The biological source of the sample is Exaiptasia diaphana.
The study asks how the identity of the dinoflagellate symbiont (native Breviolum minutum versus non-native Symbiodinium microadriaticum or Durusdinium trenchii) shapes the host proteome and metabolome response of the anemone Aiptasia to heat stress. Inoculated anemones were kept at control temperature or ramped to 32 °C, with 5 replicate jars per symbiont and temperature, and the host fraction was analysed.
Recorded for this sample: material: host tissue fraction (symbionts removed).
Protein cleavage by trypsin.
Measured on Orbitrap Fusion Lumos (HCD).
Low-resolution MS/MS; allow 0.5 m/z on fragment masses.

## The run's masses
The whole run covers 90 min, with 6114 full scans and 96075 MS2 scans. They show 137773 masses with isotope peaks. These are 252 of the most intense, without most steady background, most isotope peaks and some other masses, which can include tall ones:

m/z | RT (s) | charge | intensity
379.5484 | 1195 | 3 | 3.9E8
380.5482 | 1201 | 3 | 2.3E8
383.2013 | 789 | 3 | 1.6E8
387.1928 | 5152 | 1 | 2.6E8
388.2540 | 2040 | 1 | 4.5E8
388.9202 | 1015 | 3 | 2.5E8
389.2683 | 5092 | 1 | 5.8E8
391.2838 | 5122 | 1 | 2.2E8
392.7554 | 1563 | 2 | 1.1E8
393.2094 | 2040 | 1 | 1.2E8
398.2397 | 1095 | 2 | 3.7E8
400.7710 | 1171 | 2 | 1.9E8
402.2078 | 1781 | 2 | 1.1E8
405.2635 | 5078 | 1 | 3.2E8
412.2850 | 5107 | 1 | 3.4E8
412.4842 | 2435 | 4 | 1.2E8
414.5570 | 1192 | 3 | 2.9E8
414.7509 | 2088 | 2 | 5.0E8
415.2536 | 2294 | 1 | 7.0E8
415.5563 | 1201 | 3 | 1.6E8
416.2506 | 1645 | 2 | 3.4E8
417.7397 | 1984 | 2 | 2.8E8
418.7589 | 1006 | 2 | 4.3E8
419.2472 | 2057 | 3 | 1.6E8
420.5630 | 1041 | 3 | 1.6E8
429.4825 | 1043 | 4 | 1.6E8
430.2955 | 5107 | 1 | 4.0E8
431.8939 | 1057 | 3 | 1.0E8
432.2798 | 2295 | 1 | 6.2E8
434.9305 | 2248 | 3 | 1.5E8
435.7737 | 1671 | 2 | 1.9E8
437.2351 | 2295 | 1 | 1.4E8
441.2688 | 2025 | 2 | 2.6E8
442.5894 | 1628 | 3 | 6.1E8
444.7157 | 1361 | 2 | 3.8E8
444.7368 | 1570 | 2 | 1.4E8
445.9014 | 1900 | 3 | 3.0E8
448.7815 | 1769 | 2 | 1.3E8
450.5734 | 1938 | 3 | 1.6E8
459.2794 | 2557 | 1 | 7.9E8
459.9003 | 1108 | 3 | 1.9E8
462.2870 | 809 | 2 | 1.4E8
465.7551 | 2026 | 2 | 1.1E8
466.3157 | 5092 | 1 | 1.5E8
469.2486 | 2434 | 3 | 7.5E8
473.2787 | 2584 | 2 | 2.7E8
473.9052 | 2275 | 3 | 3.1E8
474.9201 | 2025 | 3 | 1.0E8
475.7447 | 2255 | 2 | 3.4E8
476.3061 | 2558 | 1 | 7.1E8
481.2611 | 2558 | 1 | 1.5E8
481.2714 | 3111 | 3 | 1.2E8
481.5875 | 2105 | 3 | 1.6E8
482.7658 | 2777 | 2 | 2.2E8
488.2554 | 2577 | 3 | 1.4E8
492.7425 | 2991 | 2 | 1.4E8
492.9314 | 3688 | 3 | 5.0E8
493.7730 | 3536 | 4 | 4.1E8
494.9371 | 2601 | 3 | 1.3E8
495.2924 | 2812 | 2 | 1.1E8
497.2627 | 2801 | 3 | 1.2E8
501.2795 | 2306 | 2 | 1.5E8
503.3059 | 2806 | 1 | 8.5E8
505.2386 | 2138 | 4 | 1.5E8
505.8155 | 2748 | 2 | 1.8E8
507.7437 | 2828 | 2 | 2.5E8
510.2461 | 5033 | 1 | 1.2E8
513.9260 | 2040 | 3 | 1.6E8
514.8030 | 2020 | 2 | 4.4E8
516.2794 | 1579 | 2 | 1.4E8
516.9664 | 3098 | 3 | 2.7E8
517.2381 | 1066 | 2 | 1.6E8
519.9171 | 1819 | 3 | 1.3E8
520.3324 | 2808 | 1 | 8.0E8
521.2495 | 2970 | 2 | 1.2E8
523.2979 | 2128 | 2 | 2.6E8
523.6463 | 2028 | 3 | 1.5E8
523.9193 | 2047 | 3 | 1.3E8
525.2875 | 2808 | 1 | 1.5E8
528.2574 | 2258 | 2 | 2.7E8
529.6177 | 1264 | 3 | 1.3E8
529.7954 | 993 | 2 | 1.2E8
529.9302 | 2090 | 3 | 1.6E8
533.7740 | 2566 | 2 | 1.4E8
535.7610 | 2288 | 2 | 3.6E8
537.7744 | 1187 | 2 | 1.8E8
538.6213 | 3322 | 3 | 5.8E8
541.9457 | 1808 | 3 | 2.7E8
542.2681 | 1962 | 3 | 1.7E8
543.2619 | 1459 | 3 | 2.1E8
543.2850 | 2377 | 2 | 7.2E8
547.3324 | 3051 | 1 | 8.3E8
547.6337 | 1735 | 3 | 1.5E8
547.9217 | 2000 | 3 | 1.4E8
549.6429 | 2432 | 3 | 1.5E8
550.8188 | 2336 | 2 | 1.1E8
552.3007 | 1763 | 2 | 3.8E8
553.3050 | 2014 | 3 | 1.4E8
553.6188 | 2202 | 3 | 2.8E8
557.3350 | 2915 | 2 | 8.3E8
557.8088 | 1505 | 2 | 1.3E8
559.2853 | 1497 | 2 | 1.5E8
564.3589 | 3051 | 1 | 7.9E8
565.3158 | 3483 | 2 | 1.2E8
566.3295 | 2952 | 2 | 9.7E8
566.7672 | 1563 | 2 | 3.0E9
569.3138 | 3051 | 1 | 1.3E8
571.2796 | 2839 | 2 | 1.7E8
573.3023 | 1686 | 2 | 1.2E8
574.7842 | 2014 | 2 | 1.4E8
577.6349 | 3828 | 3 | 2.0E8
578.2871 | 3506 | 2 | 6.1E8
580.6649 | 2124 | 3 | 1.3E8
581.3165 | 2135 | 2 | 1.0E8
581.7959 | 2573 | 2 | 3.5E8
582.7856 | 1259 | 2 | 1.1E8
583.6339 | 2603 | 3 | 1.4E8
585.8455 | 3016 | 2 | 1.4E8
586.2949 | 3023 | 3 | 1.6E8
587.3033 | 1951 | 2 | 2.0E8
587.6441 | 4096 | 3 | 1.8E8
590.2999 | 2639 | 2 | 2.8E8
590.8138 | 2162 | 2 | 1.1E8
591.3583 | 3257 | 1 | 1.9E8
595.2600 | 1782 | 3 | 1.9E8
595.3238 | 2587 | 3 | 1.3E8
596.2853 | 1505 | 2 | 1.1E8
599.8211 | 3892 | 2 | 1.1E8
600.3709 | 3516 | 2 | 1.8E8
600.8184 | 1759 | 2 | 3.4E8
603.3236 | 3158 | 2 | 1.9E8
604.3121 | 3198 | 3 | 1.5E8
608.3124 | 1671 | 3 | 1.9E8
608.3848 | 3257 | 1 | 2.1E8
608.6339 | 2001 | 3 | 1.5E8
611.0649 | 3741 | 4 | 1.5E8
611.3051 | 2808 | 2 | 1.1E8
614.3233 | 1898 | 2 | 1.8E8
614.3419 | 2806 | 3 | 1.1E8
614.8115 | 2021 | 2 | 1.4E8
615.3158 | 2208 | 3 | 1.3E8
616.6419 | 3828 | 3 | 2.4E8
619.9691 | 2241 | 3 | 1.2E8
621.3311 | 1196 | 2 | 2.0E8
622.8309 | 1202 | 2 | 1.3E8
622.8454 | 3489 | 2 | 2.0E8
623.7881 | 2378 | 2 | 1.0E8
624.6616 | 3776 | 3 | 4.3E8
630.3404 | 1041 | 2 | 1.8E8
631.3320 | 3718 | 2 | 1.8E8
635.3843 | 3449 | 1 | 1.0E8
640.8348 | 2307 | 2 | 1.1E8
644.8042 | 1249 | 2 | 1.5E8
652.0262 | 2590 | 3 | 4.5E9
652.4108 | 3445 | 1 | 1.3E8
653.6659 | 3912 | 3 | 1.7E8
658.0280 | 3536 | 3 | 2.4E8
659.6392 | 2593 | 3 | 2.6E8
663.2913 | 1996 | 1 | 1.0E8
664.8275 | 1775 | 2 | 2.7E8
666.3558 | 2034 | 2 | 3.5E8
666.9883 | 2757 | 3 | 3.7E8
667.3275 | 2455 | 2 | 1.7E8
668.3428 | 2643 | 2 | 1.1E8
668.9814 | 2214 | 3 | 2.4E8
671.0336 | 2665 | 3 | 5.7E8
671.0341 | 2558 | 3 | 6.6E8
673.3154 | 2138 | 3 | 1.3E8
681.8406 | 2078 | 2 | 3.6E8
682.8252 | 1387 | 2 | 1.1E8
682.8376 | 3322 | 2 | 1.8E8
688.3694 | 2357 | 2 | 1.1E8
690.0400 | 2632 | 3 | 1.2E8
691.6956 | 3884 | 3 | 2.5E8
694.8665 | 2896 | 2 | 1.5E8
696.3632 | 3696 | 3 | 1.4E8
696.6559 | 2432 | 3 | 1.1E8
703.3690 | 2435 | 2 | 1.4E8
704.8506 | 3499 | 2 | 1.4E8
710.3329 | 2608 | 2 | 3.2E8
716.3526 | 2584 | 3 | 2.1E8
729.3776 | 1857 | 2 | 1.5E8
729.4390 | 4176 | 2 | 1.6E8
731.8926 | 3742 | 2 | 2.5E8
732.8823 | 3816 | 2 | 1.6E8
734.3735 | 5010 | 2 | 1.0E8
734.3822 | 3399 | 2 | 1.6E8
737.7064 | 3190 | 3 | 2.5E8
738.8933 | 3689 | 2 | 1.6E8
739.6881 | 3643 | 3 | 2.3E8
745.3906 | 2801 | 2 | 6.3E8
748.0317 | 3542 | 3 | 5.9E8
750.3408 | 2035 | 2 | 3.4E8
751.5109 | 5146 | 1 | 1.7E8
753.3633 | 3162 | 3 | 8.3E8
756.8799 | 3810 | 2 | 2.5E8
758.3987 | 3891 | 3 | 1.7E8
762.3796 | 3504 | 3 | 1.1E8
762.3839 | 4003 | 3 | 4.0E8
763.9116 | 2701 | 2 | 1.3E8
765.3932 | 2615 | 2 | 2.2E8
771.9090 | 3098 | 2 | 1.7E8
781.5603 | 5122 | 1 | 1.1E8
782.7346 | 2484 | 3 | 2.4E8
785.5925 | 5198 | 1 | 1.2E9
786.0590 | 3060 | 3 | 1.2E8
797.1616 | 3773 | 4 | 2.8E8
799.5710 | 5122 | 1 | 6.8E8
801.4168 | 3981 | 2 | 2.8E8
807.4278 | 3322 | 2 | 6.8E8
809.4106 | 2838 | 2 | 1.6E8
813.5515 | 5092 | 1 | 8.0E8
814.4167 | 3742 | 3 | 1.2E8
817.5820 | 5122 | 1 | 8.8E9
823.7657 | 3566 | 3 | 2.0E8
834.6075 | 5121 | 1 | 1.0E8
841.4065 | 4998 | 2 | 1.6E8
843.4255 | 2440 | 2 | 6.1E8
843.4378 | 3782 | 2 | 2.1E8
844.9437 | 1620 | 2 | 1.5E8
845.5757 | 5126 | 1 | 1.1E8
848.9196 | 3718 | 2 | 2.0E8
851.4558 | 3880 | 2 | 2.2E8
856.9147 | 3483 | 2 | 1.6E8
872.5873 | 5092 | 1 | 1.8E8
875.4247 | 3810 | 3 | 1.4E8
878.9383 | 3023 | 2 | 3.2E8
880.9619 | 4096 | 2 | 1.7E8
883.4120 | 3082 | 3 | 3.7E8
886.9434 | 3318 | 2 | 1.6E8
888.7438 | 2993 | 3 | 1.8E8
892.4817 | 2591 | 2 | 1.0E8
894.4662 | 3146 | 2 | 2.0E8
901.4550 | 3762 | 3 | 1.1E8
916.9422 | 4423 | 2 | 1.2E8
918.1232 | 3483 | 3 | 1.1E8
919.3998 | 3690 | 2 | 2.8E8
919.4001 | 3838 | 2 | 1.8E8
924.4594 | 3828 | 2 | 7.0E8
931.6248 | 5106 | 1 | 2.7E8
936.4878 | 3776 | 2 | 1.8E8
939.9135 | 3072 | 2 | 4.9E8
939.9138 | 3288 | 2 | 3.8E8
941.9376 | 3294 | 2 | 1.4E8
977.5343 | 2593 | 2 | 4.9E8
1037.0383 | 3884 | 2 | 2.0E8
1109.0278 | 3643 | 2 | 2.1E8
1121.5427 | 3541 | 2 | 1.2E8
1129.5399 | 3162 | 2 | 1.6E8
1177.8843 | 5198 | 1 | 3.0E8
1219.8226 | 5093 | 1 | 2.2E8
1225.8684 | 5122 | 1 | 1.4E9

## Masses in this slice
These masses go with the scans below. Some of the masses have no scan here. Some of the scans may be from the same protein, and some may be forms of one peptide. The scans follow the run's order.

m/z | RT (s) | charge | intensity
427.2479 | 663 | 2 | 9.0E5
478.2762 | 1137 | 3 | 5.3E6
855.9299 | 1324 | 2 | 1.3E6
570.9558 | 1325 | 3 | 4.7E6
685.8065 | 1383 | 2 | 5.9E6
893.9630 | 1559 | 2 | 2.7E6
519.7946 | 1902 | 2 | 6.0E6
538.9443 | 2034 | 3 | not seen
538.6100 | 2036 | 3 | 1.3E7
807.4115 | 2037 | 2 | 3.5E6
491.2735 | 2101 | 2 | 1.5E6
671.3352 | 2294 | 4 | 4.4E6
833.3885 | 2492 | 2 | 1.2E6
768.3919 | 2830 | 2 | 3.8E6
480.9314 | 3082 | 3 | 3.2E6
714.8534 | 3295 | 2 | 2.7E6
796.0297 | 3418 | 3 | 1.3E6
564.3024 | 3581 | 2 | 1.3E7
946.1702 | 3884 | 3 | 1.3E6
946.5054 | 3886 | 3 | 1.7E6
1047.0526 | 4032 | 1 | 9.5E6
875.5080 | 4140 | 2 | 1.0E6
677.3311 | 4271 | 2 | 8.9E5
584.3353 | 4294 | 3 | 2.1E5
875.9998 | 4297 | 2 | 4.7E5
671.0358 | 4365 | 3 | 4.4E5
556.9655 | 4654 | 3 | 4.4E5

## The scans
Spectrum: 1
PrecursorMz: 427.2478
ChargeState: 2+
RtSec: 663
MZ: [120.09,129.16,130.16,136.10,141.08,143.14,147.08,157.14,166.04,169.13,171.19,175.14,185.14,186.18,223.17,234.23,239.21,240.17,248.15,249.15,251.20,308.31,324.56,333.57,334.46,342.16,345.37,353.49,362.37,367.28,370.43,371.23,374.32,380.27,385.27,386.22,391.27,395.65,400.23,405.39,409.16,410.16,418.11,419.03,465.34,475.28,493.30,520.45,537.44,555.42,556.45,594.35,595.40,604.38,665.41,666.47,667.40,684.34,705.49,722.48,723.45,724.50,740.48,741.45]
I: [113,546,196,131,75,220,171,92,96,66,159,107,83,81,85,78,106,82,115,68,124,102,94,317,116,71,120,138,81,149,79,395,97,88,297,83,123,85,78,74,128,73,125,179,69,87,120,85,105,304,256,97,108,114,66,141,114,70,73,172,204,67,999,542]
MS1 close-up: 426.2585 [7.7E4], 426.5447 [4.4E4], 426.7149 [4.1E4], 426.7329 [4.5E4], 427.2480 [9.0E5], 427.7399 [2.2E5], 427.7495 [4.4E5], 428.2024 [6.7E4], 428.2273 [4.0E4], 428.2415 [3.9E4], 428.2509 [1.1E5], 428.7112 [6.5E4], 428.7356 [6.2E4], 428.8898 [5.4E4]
Candidate: IGQGIHTK
Match confidence: 0.90
From: 60S ribosomal protein L3-like (A0A913X644)
Annotation: 129.16 is y1-H2O, 143.14 is a2, 147.08 is y1, 171.19 is b2, 248.15 is y2, 342.16 is y6²⁺, 367.28 is y3-H2O, 385.27 is y3, 386.22 is y3 iso1, 555.42 is y5, 665.41 is y6-H2O, 722.48 is y7-H2O, 723.45 is y7-NH3, 724.50 is y7-NH3 iso1, 740.48 is y7, 741.45 is y7 iso1

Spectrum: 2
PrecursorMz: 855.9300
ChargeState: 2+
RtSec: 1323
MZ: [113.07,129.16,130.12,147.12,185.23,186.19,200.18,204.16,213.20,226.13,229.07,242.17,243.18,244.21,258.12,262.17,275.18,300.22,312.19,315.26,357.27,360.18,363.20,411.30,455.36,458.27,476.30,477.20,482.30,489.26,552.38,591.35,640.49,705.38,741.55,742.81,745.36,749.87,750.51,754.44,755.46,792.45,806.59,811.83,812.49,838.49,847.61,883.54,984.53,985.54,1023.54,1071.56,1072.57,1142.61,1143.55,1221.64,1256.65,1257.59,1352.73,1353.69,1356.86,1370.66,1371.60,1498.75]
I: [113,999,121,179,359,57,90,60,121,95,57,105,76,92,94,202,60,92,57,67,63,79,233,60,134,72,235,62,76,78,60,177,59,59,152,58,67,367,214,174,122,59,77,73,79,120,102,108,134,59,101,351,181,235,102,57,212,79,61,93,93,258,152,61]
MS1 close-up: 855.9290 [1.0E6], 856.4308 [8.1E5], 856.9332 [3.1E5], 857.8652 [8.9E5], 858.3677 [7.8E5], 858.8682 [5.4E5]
Candidate: VIKNNASTEYDLTDK
Match confidence: 0.99
From: 60S ribosomal protein L3-like (A0A913X644)
Annotation: 129.16 is y1-H2O, 147.12 is y1, 185.23 is a2, 213.20 is b2, 244.21 is y2-H2O, 262.17 is y2, 363.20 is y3, 455.36 is b4, 458.27 is y4-H2O, 476.30 is y4, 477.20 is y4 iso1, 552.38 is b5-NH3, 591.35 is y5, 640.49 is b6, 749.87 is y13²⁺, 754.44 is y6, 806.59 is y14²⁺, 883.54 is y7, 984.53 is y8, 985.54 is y8 iso1, 1071.56 is y9, 1072.57 is y9 iso1, 1142.61 is y10, 1143.55 is y10 iso1, 1256.65 is y11, 1257.59 is y11 iso1, 1352.73 is y12-H2O, 1353.69 is y12-NH3, 1370.66 is y12, 1371.60 is y12 iso1, 1498.75 is y13

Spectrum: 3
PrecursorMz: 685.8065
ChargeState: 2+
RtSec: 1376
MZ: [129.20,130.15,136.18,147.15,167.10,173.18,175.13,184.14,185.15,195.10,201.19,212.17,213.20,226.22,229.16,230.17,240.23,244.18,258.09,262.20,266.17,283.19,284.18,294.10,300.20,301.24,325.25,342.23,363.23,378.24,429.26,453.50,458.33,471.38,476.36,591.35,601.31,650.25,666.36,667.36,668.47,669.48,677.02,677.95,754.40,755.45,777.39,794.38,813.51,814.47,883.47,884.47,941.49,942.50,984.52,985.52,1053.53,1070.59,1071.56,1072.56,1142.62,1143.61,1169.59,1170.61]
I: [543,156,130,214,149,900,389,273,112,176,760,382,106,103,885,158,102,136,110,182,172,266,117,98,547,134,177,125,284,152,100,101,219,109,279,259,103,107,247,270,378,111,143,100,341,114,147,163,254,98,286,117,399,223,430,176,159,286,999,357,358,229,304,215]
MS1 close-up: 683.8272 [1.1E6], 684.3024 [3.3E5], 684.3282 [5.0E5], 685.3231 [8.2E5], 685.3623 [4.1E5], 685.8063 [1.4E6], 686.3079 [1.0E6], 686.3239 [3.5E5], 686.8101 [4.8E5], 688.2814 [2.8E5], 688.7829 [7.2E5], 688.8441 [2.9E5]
Against scan 2, this peptide measures about 340.25 Da lighter. Shared peaks include that scan's y3, y4, y5, y6, y7, y8, y9 and y10. Moved by the same mass: scan 2's b6 to 300.20 (b3 here).
Candidate: NNASTEYDLTDK
Match confidence: 0.99
From: 60S ribosomal protein L3-like (A0A913X644)
Annotation: 129.20 is y1-H2O, 136.18 is immonium Y, 147.15 is y1, 201.19 is a2, 212.17 is b2-NH3, 229.16 is b2, 244.18 is y2-H2O, 262.20 is y2, 283.19 is b3-NH3, 300.20 is b3, 363.23 is y3, 458.33 is y4-H2O, 476.36 is y4, 591.35 is y5, 677.02 is p-H2O²⁺, 754.40 is y6, 755.45 is y6 iso1, 883.47 is y7, 884.47 is y7 iso1, 984.52 is y8, 985.52 is y8 iso1, 1053.53 is y9-H2O, 1071.56 is y9, 1072.56 is y9 iso1, 1142.62 is y10, 1143.61 is y10 iso1

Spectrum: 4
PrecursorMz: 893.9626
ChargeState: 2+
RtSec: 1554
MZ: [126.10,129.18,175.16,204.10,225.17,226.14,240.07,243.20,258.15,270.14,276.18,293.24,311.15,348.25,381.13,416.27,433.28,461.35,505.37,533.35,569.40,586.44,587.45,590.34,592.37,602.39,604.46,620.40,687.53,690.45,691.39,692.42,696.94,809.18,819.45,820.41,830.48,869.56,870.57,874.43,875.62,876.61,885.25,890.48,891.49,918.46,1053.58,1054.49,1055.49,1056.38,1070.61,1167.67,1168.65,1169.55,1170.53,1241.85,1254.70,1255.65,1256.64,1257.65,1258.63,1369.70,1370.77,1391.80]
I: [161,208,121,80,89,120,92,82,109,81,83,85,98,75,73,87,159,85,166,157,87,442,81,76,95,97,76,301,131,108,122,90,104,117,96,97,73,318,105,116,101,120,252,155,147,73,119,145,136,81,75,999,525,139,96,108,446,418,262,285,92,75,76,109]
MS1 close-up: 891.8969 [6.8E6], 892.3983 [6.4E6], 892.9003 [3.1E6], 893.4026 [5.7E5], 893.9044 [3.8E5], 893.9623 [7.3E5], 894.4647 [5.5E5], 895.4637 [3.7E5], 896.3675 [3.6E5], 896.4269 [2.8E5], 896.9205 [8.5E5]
Candidate: LGPQHSPSNPSVPLGGSR
Match confidence: 0.90
From: Ras-related protein Rab-2 (A0A913Y6C3)
Annotation: 175.16 is y1, 505.37 is a5, 533.35 is b5, 569.40 is y6-NH3, 586.44 is y6, 587.45 is y6 iso1, 592.37 is a6, 602.39 is b6-H2O, 620.40 is b6, 687.53 is y14-H2O²⁺, 809.18 is y16²⁺, 869.56 is y9, 870.57 is y9 iso1, 885.25 is p-H2O²⁺, 890.48 is a9, 918.46 is b9, 1053.58 is y11-NH3, 1070.61 is y11, 1167.67 is y12, 1168.65 is y12 iso1, 1254.70 is y13, 1255.65 is y13 iso1, 1391.80 is y14

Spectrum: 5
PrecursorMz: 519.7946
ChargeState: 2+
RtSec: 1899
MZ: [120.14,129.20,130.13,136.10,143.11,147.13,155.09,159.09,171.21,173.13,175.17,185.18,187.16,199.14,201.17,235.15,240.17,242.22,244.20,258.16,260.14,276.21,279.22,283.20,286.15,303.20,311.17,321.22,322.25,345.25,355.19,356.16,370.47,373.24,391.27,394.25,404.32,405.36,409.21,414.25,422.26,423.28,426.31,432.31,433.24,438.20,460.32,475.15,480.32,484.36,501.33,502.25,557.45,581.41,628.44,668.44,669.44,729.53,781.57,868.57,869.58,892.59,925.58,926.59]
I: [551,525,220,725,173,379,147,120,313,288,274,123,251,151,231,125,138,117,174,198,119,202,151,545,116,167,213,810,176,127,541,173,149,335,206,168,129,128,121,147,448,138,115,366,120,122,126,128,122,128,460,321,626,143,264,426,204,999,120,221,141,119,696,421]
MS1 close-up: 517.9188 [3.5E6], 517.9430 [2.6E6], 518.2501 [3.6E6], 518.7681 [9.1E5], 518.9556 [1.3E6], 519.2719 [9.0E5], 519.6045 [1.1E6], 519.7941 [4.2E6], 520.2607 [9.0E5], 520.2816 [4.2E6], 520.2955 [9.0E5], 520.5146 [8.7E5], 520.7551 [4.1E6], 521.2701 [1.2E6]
Candidate: IGSISTGYIK
Match confidence: 0.99
From: UPAR/Ly6 domain-containing protein (A0A913X5C8)
Annotation: 129.20 is y1-H2O, 136.10 is immonium Y, 143.11 is a2, 147.13 is y1, 171.21 is b2, 240.17 is b3-H2O, 242.22 is y2-H2O, 258.16 is b3, 260.14 is y2, 391.27 is y7²⁺, 423.28 is y3, 480.32 is y4, 581.41 is y5, 668.44 is y6, 669.44 is y6 iso1, 781.57 is y7, 868.57 is y8, 869.58 is y8 iso1, 892.59 is b9, 925.58 is y9, 926.59 is y9 iso1

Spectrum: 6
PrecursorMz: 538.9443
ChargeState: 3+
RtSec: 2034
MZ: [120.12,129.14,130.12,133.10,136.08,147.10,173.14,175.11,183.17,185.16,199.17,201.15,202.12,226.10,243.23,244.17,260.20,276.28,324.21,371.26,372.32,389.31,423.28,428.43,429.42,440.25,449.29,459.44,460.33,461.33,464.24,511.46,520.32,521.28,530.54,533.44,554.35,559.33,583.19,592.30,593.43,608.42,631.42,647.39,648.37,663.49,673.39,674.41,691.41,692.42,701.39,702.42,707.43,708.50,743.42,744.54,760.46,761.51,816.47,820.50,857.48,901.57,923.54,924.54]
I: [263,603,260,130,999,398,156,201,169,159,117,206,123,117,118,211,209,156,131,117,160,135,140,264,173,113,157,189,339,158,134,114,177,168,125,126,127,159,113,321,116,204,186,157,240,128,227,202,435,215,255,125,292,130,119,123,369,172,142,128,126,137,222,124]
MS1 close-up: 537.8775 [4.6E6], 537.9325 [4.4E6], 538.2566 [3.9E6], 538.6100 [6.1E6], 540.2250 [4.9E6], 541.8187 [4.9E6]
Candidate: KNEYGVYSNVAELK isolated at M+1
Match confidence: 0.99
From: Peptidase S1 domain-containing protein (A0A913XZD4)
Annotation: 129.14 is y1-H2O, 136.08 is immonium Y, 147.10 is y1, 226.10 is b2-NH3, 243.23 is b2 or y2-NH3, 260.20 is y2, 371.26 is y3-H2O, 389.31 is y3, 460.33 is y4, 559.33 is y5, 592.30 is b5, 593.43 is b5 iso1, 673.39 is y6, 691.41 is b6, 692.42 is b6 iso1, 743.42 is y13²⁺ or y7-NH3, 760.46 is y7, 761.51 is y7 iso1, 923.54 is y8, 924.54 is y8 iso1

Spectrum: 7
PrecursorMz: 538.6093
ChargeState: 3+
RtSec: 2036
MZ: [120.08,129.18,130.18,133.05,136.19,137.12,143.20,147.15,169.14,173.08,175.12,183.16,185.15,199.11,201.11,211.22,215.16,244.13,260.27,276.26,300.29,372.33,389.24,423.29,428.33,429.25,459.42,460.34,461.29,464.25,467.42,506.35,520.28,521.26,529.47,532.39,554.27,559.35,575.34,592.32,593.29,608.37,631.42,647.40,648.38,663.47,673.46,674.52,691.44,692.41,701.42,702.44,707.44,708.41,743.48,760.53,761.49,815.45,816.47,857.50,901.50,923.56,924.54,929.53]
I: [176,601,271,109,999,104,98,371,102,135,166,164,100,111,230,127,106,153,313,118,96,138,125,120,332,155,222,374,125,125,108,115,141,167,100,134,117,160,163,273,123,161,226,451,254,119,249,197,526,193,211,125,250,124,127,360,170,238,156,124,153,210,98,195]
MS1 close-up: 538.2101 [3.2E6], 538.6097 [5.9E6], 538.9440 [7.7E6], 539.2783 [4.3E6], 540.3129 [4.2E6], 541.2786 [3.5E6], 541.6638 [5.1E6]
Candidate: KNEYGVYSNVAELK
Match confidence: 0.98
From: Peptidase S1 domain-containing protein (A0A913XZD4)
Annotation: 129.18 is y1-H2O, 136.19 is immonium Y, 147.15 is y1, 260.27 is y2, 389.24 is y3, 460.34 is y4, 461.29 is y4 iso1, 559.35 is y5, 575.34 is b5-NH3, 592.32 is b5, 593.29 is b5 iso1, 673.46 is y6, 691.44 is b6, 692.41 is b6 iso1, 743.48 is y13²⁺ or y7-NH3, 760.53 is y7, 761.49 is y7 iso1, 923.56 is y8, 924.54 is y8 iso1

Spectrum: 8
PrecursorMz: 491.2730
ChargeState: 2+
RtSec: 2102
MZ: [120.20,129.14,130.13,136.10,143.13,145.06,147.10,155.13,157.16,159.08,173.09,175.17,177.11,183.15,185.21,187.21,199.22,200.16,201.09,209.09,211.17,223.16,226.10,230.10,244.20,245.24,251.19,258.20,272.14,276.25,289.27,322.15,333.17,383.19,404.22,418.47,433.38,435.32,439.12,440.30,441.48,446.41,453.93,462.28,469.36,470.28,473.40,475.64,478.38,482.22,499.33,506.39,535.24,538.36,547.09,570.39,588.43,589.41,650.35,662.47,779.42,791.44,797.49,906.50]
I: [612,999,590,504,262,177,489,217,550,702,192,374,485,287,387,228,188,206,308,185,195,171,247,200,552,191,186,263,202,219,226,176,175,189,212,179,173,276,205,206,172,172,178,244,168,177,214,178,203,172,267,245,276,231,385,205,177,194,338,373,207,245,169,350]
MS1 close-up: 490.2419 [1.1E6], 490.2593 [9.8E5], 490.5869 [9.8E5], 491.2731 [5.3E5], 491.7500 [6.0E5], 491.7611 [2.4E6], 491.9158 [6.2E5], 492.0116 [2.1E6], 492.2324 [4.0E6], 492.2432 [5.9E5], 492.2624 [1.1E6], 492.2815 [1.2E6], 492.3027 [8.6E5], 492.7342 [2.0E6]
Candidate: LASYGFVPK
Match confidence: 0.85
Other candidates: anything else - 0.15
From: Dihydroorotate dehydrogenase (quinone), mitochondrial (A0A913X7H1)
Annotation: 120.20 is immonium F, 129.14 is y1-H2O, 136.10 is immonium Y, 147.10 is y1, 157.16 is a2, 185.21 is b2, 226.10 is y2-H2O, 244.20 is y2 or a3, 272.14 is b3, 435.32 is b4, 482.22 is p-H2O²⁺, 547.09 is y5, 779.42 is y7-H2O, 797.49 is y7

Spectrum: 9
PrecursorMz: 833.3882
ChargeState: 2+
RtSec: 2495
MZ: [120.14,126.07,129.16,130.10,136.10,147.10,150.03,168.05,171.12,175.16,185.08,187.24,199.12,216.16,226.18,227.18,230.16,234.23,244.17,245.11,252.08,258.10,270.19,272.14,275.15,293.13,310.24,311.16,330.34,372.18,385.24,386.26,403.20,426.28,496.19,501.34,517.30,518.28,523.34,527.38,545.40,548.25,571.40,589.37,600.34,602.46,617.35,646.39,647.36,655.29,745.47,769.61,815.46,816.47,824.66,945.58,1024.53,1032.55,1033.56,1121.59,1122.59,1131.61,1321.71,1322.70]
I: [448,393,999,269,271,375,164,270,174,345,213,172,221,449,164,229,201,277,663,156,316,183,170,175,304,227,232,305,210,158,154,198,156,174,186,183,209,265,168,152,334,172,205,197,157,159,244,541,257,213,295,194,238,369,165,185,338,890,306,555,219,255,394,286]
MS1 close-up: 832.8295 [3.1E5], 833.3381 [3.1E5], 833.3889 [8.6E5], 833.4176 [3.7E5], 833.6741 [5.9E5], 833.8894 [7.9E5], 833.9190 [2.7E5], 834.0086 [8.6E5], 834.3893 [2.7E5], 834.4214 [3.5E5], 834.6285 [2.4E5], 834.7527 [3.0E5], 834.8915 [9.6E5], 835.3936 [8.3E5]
Candidate: DGFNTVSEAVGADQQK
Match confidence: 0.99
From: Dihydroorotate dehydrogenase (quinone), mitochondrial (A0A913X7H1)
Annotation: 120.14 is immonium F, 129.16 is y1-H2O, 147.10 is y1, 258.10 is y2-NH3, 275.15 is y2, 385.24 is y3-H2O, 386.26 is y3-NH3, 403.20 is y3, 501.34 is y4-NH3, 518.28 is y4, 571.40 is y5-H2O, 589.37 is y5, 646.39 is y6, 647.36 is y6 iso1, 745.47 is y7, 816.47 is y8, 824.66 is p-H2O²⁺, 945.58 is y9, 1032.55 is y10, 1033.56 is y10 iso1, 1131.61 is y11

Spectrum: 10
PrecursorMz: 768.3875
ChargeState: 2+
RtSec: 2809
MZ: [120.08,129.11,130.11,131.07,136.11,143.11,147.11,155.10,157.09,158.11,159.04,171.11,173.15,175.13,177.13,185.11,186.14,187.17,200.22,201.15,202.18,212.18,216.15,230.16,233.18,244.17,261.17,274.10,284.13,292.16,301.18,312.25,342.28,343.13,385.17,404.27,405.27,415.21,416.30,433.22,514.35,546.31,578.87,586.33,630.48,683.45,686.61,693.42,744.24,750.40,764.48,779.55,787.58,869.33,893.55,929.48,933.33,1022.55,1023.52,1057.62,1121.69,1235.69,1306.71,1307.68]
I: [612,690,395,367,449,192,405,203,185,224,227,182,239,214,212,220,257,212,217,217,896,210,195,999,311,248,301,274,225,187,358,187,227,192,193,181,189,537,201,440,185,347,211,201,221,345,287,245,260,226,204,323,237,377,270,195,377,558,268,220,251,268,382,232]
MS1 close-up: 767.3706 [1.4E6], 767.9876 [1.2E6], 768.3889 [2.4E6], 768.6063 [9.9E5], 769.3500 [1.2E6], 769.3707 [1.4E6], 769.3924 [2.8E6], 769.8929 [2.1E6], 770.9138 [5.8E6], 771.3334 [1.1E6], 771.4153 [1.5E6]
Candidate: [Carbamidomethyl]-TAANVEEAFINTAK
Match confidence: 0.90
From: Ras-related protein Rab-2 (A0A913Y6C3)
Annotation: 120.08 is immonium F, 129.11 is y1-H2O, 147.11 is y1, 159.04 is b1, 200.22 is y2-H2O, 201.15 is y2-NH3, 202.18 is a2, 212.18 is b2-H2O, 230.16 is b2, 301.18 is b3, 415.21 is b4, 416.30 is b4 iso1, 433.22 is y4, 514.35 is b5, 546.31 is y5, 693.42 is y6, 764.48 is y7, 893.55 is y8, 1022.55 is y9, 1023.52 is y9 iso1, 1121.69 is y10, 1235.69 is y11, 1306.71 is y12, 1307.68 is y12 iso1

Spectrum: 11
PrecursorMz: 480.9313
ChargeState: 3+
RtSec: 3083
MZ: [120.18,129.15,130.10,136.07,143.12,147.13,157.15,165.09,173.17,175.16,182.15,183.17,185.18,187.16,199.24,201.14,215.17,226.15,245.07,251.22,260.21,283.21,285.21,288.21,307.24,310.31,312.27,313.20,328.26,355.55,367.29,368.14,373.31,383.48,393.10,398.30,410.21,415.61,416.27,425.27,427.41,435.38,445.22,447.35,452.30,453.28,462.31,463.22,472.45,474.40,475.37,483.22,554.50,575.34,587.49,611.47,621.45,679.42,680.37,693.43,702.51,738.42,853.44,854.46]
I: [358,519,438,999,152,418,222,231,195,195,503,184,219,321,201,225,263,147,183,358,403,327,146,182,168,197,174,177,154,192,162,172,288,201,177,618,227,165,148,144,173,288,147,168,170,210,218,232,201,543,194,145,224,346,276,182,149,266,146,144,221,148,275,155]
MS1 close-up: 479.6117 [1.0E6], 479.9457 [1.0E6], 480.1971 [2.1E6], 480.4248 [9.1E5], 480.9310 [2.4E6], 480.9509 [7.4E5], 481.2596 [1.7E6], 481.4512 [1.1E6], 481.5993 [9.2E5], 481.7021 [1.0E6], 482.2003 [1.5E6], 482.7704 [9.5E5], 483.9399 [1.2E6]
Candidate: SPKFDYDITLLK isolated at M+1
Match confidence: 0.99
From: Peptidase S1 domain-containing protein (A0A913XZD4)
Annotation: 120.18 is immonium F, 129.15 is y1-H2O, 136.07 is immonium Y, 147.13 is y1, 157.15 is a2 or b3²⁺, 185.18 is b2, 187.16 is y3²⁺, 260.21 is y2, 285.21 is a3, 288.21 is b5²⁺, 313.20 is b3, 373.31 is y3, 427.41 is b7²⁺, 474.40 is y4, 475.37 is y4 iso1, 575.34 is b5, 587.49 is y5, 702.51 is y6, 738.42 is b6, 853.44 is b7, 854.46 is b7 iso1

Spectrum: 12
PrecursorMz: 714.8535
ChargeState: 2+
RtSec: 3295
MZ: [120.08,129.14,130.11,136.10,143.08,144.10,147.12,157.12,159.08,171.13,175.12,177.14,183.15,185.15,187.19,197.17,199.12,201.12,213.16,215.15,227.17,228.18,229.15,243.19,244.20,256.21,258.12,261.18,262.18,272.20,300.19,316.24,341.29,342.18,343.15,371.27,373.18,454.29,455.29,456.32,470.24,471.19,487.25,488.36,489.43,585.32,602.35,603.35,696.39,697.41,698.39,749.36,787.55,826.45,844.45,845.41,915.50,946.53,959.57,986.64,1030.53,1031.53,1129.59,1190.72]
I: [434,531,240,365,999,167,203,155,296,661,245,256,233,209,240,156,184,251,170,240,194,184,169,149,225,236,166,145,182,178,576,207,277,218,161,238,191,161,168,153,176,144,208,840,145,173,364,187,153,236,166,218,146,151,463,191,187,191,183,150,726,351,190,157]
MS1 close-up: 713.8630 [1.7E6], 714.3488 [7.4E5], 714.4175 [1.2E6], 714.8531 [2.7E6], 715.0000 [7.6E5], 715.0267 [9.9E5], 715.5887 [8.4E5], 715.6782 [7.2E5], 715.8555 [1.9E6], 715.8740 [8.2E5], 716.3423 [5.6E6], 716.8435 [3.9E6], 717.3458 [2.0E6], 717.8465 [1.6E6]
Candidate: GIEVWELNPEDK
Match confidence: 0.99
From: Probable glycerol kinase (A0A913XFZ2)
Annotation: 129.14 is y1-H2O, 143.08 is a2, 147.12 is y1, 159.08 is immonium W, 171.13 is b2, 244.20 is y2-H2O, 262.18 is y2, 272.20 is a3, 300.19 is b3, 371.27 is a4, 373.18 is y3-H2O, 470.24 is y4-H2O, 488.36 is y4, 489.43 is y4 iso1, 585.32 is b5, 602.35 is y5, 603.35 is y5 iso1, 696.39 is b6-H2O, 697.41 is y6-H2O, 826.45 is y7-H2O, 844.45 is y7, 845.41 is y7 iso1, 1030.53 is y8, 1031.53 is y8 iso1, 1129.59 is y9

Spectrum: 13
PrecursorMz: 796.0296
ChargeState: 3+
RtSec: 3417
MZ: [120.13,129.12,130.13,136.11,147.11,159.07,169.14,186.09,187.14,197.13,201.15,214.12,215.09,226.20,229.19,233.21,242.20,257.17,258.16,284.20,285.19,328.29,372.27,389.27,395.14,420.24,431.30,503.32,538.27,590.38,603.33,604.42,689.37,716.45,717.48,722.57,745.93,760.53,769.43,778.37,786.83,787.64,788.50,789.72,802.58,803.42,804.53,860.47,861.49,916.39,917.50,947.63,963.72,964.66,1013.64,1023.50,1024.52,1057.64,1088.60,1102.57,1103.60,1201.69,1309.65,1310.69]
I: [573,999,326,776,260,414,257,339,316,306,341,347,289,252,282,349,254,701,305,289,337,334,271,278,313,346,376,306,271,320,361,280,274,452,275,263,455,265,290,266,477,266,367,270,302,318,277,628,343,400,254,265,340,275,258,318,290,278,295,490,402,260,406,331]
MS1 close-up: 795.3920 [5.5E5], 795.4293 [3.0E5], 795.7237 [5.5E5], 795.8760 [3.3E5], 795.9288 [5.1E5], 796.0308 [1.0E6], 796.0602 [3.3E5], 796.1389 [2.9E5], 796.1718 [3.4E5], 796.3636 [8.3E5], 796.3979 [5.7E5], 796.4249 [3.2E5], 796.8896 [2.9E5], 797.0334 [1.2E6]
Candidate: AGQVAC[Carbamidomethyl]YVDLGNDYGSIGDFHK
Match confidence: 0.99
From: CHAT domain-containing protein (A0A913YQP9)
Annotation: 120.13 is immonium F, 129.12 is b2, 136.11 is immonium Y, 147.11 is y1, 229.19 is a3, 257.17 is b3, 284.20 is y2, 431.30 is y3, 603.33 is y5, 716.45 is y6, 717.48 is y6 iso1, 760.53 is y14-H2O²⁺, 769.43 is y14²⁺, 803.42 is y7, 860.47 is y8, 861.49 is y8 iso1, 1023.50 is y9, 1309.65 is y12, 1310.69 is y12 iso1

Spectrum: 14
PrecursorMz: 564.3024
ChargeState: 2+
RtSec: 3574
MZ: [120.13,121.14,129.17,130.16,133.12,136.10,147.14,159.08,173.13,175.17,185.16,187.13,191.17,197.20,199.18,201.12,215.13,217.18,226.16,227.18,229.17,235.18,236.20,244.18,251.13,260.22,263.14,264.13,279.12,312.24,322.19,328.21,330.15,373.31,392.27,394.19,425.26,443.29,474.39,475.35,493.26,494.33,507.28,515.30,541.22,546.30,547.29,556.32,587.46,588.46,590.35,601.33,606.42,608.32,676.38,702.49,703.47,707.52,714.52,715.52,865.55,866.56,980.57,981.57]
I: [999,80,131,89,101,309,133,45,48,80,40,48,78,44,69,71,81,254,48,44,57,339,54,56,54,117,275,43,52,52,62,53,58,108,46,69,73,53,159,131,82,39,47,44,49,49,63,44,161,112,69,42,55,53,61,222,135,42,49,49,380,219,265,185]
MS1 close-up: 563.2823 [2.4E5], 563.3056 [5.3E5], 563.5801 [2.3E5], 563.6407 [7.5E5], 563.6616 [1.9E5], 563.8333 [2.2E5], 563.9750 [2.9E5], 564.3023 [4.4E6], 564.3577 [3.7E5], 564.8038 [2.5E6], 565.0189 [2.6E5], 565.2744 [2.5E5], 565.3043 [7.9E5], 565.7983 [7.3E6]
Candidate: FDYDITLLK
Match confidence: 0.99
From: Peptidase S1 domain-containing protein (A0A913XZD4)
Annotation: 129.17 is y1-H2O, 136.10 is immonium Y, 147.14 is y1, 235.18 is a2, 260.22 is y2, 263.14 is b2, 373.31 is y3, 474.39 is y4, 541.22 is b4, 587.46 is y5, 702.49 is y6, 865.55 is y7, 866.56 is y7 iso1, 980.57 is y8, 981.57 is b8

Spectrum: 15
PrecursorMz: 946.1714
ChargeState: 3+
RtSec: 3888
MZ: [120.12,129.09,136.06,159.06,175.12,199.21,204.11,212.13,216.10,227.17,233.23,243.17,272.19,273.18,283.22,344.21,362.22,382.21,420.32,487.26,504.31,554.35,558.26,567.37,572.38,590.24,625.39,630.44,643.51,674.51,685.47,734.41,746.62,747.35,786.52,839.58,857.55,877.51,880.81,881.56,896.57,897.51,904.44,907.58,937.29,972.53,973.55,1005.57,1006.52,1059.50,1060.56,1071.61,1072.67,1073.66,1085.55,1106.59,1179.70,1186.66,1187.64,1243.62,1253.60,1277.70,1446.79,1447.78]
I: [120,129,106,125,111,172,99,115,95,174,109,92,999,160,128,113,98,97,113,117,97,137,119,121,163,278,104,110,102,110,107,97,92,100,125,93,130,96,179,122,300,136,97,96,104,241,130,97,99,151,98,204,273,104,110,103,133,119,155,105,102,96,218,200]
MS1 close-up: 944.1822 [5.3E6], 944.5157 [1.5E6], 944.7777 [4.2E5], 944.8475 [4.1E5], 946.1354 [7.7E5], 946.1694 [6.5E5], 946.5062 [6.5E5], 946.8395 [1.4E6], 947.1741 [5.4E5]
Candidate: ATVNKPVWPNAVLPYTIDATLANDPR
Match confidence: 0.99
From: Metalloendopeptidase (A0A913Y625)
Annotation: 136.06 is immonium Y, 159.06 is immonium W, 175.12 is y1, 272.19 is y2 or b3, 554.35 is y5-H2O or b10²⁺, 572.38 is y5, 685.47 is y6, 786.52 is y7, 857.55 is y8, 896.57 is b8, 897.51 is b8 iso1, 972.53 is y9, 973.55 is y9 iso1, 1085.55 is y10, 1186.66 is y11, 1277.70 is b12, 1446.79 is y13, 1447.78 is y13 iso1

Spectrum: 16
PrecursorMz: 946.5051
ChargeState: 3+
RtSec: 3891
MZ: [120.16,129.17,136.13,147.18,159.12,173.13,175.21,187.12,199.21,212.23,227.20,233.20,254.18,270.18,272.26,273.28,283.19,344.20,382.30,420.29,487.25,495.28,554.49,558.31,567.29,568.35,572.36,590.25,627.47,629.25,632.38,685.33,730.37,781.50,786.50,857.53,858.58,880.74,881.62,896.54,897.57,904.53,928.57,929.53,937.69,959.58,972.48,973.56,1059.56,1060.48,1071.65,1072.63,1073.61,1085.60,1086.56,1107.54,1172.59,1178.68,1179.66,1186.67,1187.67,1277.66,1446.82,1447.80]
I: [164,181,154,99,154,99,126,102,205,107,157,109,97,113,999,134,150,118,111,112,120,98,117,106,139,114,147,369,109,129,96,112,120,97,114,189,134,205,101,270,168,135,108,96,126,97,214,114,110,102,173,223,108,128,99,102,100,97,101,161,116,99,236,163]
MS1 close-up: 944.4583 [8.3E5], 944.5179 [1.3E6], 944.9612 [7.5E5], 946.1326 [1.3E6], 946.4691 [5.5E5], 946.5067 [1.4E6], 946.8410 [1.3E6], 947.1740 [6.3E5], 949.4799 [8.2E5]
Candidate: ATVNKPVWPNAVLPYTIDATLANDPR isolated at M+1
Match confidence: 0.99
From: Metalloendopeptidase (A0A913Y625)
Annotation: 136.13 is immonium Y, 159.12 is immonium W, 173.13 is b2, 175.21 is y1, 254.18 is b3-H2O or y2-H2O, 272.26 is y2 or b3, 554.49 is b10²⁺, 572.36 is y5, 590.25 is b11²⁺, 685.33 is y6, 786.50 is y7, 857.53 is y8, 858.58 is y8 iso1, 896.54 is b8, 897.57 is b8 iso1, 972.48 is y9, 973.56 is y9 iso1, 1085.60 is y10, 1086.56 is y10 iso1, 1107.54 is b10, 1178.68 is b11, 1186.67 is y11, 1187.67 is y11 iso1, 1277.66 is b12, 1446.82 is y13, 1447.80 is y13 iso1

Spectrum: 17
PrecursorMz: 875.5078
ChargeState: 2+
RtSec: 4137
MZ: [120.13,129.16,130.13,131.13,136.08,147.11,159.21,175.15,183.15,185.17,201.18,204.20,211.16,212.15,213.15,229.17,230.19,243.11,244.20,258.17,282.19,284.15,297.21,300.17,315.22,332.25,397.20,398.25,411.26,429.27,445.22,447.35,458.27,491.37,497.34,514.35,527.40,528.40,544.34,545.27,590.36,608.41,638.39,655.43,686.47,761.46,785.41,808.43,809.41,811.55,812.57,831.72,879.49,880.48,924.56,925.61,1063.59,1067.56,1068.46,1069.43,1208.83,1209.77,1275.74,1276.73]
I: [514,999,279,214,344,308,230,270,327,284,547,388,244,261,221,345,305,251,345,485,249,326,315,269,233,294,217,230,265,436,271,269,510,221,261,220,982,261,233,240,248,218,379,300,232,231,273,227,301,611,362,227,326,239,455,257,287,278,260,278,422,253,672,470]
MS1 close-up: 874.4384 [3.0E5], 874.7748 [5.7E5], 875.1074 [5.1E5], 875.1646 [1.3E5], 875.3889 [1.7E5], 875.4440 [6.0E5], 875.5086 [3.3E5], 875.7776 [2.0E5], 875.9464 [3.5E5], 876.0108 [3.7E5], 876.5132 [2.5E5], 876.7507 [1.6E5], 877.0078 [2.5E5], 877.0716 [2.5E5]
Candidate: EAVEIGNLLGVQPLIGK
Match confidence: 0.99
From: a variant or close relative of CHAT domain-containing protein (A0A913YQP9)
Annotation: 129.16 is y1-H2O, 147.11 is y1, 183.15 is b2-H2O, 201.18 is b2, 204.20 is y2, 282.19 is b3-H2O, 300.17 is b3, 411.26 is b4-H2O, 429.27 is b4, 514.35 is a5, 527.40 is y5, 528.40 is y5 iso1, 655.43 is y6, 808.43 is b8-H2O, 809.41 is b8-NH3, 811.55 is y8, 812.57 is y8 iso1, 924.56 is y9, 925.61 is y9 iso1, 1208.83 is y12, 1209.77 is y12 iso1

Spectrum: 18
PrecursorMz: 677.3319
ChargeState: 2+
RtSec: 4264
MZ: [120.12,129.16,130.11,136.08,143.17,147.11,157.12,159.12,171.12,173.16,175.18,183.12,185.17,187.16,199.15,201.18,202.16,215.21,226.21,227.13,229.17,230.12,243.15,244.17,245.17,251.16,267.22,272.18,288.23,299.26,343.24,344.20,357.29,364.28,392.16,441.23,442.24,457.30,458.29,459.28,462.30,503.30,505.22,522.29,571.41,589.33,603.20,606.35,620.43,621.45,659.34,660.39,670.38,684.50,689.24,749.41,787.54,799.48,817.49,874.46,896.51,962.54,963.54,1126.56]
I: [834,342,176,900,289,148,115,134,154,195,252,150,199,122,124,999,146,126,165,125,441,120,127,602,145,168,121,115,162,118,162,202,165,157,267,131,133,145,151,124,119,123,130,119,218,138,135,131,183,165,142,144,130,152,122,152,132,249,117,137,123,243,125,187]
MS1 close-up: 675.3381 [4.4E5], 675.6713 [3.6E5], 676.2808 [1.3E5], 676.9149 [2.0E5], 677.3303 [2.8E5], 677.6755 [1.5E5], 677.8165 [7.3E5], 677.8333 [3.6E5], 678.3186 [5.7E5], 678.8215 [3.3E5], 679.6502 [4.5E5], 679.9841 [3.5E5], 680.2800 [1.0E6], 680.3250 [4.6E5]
Candidate: [Acetyl]-ADYYDILDVPK
Match confidence: 0.99
From: J domain-containing protein (A0A913YBI2)
Annotation: 129.16 is y1-H2O, 136.08 is immonium Y, 147.11 is y1, 201.18 is a2, 226.21 is y2-H2O, 229.17 is b2, 244.17 is y2, 343.24 is y3, 392.16 is b3, 441.23 is y4-NH3, 458.29 is y4, 571.41 is y5, 670.38 is b5, 684.50 is y6, 799.48 is y7, 896.51 is b7, 962.54 is y8, 963.54 is y8 iso1

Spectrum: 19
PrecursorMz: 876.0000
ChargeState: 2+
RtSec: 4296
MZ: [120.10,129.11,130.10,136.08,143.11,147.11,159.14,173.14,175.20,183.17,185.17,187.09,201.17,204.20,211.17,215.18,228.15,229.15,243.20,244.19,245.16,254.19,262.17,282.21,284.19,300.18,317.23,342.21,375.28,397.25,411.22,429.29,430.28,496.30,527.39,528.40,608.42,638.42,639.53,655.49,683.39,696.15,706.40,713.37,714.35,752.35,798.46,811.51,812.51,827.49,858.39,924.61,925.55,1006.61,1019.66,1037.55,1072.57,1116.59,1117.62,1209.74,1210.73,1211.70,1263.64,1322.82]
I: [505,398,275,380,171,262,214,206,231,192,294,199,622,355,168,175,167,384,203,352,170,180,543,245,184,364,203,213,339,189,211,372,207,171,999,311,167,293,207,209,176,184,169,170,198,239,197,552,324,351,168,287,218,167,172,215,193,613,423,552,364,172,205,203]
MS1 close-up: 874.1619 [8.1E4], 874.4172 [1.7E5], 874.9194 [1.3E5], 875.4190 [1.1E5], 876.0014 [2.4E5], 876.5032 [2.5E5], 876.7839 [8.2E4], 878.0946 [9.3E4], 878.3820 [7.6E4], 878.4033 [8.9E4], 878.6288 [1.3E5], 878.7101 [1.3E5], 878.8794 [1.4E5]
Against scan 17, the neutral mass is about 0.98 Da heavier. Recurring here: scan 17's b3, b4, y1, y2, y5, y6, y8 and y9.
Candidate: EAVEIGN[Deamidated]LLGVQPLIGK
Match confidence: 0.98
From: a variant or close relative of CHAT domain-containing protein (A0A913YQP9)
Annotation: 129.11 is y1-H2O, 147.11 is y1, 173.14 is a2, 183.17 is b2-H2O, 187.09 is y2-NH3, 201.17 is b2, 204.20 is y2, 282.21 is b3-H2O, 300.18 is b3, 317.23 is y3, 411.22 is b4-H2O, 429.29 is b4, 430.28 is y4, 527.39 is y5, 528.40 is y5 iso1, 638.42 is y6-NH3, 655.49 is y6, 714.35 is b7, 811.51 is y8, 812.51 is y8 iso1, 827.49 is b8, 924.61 is y9, 925.55 is y9 iso1, 1019.66 is y10-H2O, 1037.55 is y10, 1209.74 is y12, 1210.73 is y12 iso1, 1322.82 is y13

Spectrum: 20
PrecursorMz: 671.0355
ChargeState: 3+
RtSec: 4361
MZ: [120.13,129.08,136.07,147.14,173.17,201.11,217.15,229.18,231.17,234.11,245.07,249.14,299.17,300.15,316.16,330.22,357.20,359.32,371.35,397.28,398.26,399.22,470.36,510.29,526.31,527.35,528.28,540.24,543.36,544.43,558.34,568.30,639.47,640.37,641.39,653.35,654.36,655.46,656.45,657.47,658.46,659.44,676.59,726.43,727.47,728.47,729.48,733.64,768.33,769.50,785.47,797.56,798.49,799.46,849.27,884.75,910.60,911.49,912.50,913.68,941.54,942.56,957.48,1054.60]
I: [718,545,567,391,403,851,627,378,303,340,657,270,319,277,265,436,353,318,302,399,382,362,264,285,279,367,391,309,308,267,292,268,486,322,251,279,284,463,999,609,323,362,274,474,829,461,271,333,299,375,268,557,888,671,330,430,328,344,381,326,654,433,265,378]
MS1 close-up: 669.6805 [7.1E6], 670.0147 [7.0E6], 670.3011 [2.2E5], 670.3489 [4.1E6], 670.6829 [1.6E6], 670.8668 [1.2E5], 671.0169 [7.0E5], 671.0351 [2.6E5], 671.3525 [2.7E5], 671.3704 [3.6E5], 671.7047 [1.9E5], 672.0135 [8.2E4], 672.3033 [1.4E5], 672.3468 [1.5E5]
Candidate: DEATEIGKLLGVEPLLGEK
Match confidence: 0.99
From: CHAT domain-containing protein (A0A913YQP9)
Annotation: 129.08 is y1-H2O, 147.14 is y1, 217.15 is a2, 245.07 is b2, 316.16 is b3, 470.36 is b9-H2O²⁺, 656.45 is y6, 733.64 is y14²⁺, 785.47 is y7, 941.54 is y9, 942.56 is y9 iso1, 957.48 is b9, 1054.60 is y10

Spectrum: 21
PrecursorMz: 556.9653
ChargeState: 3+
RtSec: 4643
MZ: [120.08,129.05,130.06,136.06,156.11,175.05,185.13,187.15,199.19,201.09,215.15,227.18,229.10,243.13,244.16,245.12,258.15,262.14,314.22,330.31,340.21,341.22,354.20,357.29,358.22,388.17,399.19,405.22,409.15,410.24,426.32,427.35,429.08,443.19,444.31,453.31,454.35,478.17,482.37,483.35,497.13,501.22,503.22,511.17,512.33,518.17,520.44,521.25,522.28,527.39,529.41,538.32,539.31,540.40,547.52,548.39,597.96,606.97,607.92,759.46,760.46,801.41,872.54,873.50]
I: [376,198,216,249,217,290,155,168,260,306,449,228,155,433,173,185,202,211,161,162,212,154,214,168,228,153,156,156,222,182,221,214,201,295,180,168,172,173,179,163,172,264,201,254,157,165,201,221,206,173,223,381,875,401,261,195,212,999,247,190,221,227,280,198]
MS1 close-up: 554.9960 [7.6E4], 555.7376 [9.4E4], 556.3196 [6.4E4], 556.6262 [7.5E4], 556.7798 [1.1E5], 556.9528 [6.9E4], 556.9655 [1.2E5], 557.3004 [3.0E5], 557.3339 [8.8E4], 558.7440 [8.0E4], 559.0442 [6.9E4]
Candidate: LEDVPEILKEFLSH
Match confidence: 0.99
From: Putative 2'-deoxynucleoside 5'-phosphate N-hydrolase 1 (A0A913XMM1)
Annotation: 120.08 is immonium F, 156.11 is y1, 215.15 is a2, 243.13 is y2 or b2, 340.21 is b3-H2O, 358.22 is b3, 503.22 is y4, 606.97 is y10²⁺, 760.46 is y6

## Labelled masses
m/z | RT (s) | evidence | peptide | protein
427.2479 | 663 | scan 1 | IGQGIHTK | 60S ribosomal protein L3-like (A0A913X644)
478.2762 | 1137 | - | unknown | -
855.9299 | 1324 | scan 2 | VIKNNASTEYDLTDK | 60S ribosomal protein L3-like (A0A913X644)
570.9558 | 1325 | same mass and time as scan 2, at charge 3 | VIKNNASTEYDLTDK | 60S ribosomal protein L3-like (A0A913X644)
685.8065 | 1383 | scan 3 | NNASTEYDLTDK | 60S ribosomal protein L3-like (A0A913X644)
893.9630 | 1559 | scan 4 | LGPQHSPSNPSVPLGGSR | Ras-related protein Rab-2 (A0A913Y6C3)
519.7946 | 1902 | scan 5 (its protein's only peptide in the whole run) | IGSISTGYIK | UPAR/Ly6 domain-containing protein (A0A913X5C8) (rests on one peptide)
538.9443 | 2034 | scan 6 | KNEYGVYSNVAELK isolated at M+1 | Peptidase S1 domain-containing protein (A0A913XZD4)
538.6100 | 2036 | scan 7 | KNEYGVYSNVAELK | Peptidase S1 domain-containing protein (A0A913XZD4)
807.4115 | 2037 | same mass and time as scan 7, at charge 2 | KNEYGVYSNVAELK | Peptidase S1 domain-containing protein (A0A913XZD4)
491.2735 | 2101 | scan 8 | LASYGFVPK | Dihydroorotate dehydrogenase (quinone), mitochondrial (A0A913X7H1)
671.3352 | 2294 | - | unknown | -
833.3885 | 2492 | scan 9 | DGFNTVSEAVGADQQK | Dihydroorotate dehydrogenase (quinone), mitochondrial (A0A913X7H1)
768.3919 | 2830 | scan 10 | [Carbamidomethyl]-TAANVEEAFINTAK | Ras-related protein Rab-2 (A0A913Y6C3)
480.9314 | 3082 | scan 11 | SPKFDYDITLLK isolated at M+1 | Peptidase S1 domain-containing protein (A0A913XZD4)
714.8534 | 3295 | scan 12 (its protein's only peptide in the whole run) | GIEVWELNPEDK | Probable glycerol kinase (A0A913XFZ2) (rests on one peptide)
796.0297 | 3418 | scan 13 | AGQVAC[Carbamidomethyl]YVDLGNDYGSIGDFHK | CHAT domain-containing protein (A0A913YQP9)
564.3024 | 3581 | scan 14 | FDYDITLLK | Peptidase S1 domain-containing protein (A0A913XZD4)
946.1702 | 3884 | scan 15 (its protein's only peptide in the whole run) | ATVNKPVWPNAVLPYTIDATLANDPR | Metalloendopeptidase (A0A913Y625) (rests on one peptide)
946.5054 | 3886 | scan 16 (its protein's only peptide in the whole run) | ATVNKPVWPNAVLPYTIDATLANDPR isolated at M+1 | Metalloendopeptidase (A0A913Y625) (rests on one peptide)
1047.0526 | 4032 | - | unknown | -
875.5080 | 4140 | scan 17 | EAVEIGNLLGVQPLIGK | a variant or close relative of CHAT domain-containing protein (A0A913YQP9)
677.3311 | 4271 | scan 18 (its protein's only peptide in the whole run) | [Acetyl]-ADYYDILDVPK | J domain-containing protein (A0A913YBI2) (rests on one peptide)
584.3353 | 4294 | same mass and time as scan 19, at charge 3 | EAVEIGN[Deamidated]LLGVQPLIGK | a variant or close relative of CHAT domain-containing protein (A0A913YQP9)
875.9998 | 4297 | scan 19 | EAVEIGN[Deamidated]LLGVQPLIGK | a variant or close relative of CHAT domain-containing protein (A0A913YQP9)
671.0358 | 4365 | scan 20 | DEATEIGKLLGVEPLLGEK | CHAT domain-containing protein (A0A913YQP9)
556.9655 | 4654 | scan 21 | LEDVPEILKEFLSH | Putative 2'-deoxynucleoside 5'-phosphate N-hydrolase 1 (A0A913XMM1)

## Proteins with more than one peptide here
- Scans 1, 2 and 3: 3 peptides of 60S ribosomal protein L3-like (A0A913X644). These scans cover residues 288-295 and 299-313 of its 406 residues.
- Scans 4 and 10: 2 peptides of Ras-related protein Rab-2 (A0A913Y6C3). These scans cover residues 152-165 and 187-204 of its 212 residues.
- Scans 6, 7, 11 and 14: 3 peptides of Peptidase S1 domain-containing protein (A0A913XZD4). These scans cover residues 123-134 and 253-266 of its 276 residues.
- Scans 8 and 9: 2 peptides of Dihydroorotate dehydrogenase (quinone), mitochondrial (A0A913X7H1). These scans cover residues 63-71 and 379-394 of its 396 residues.
- Scans 13, 17, 19 and 20: 3 peptides of CHAT domain-containing protein (A0A913YQP9) or of its close relatives.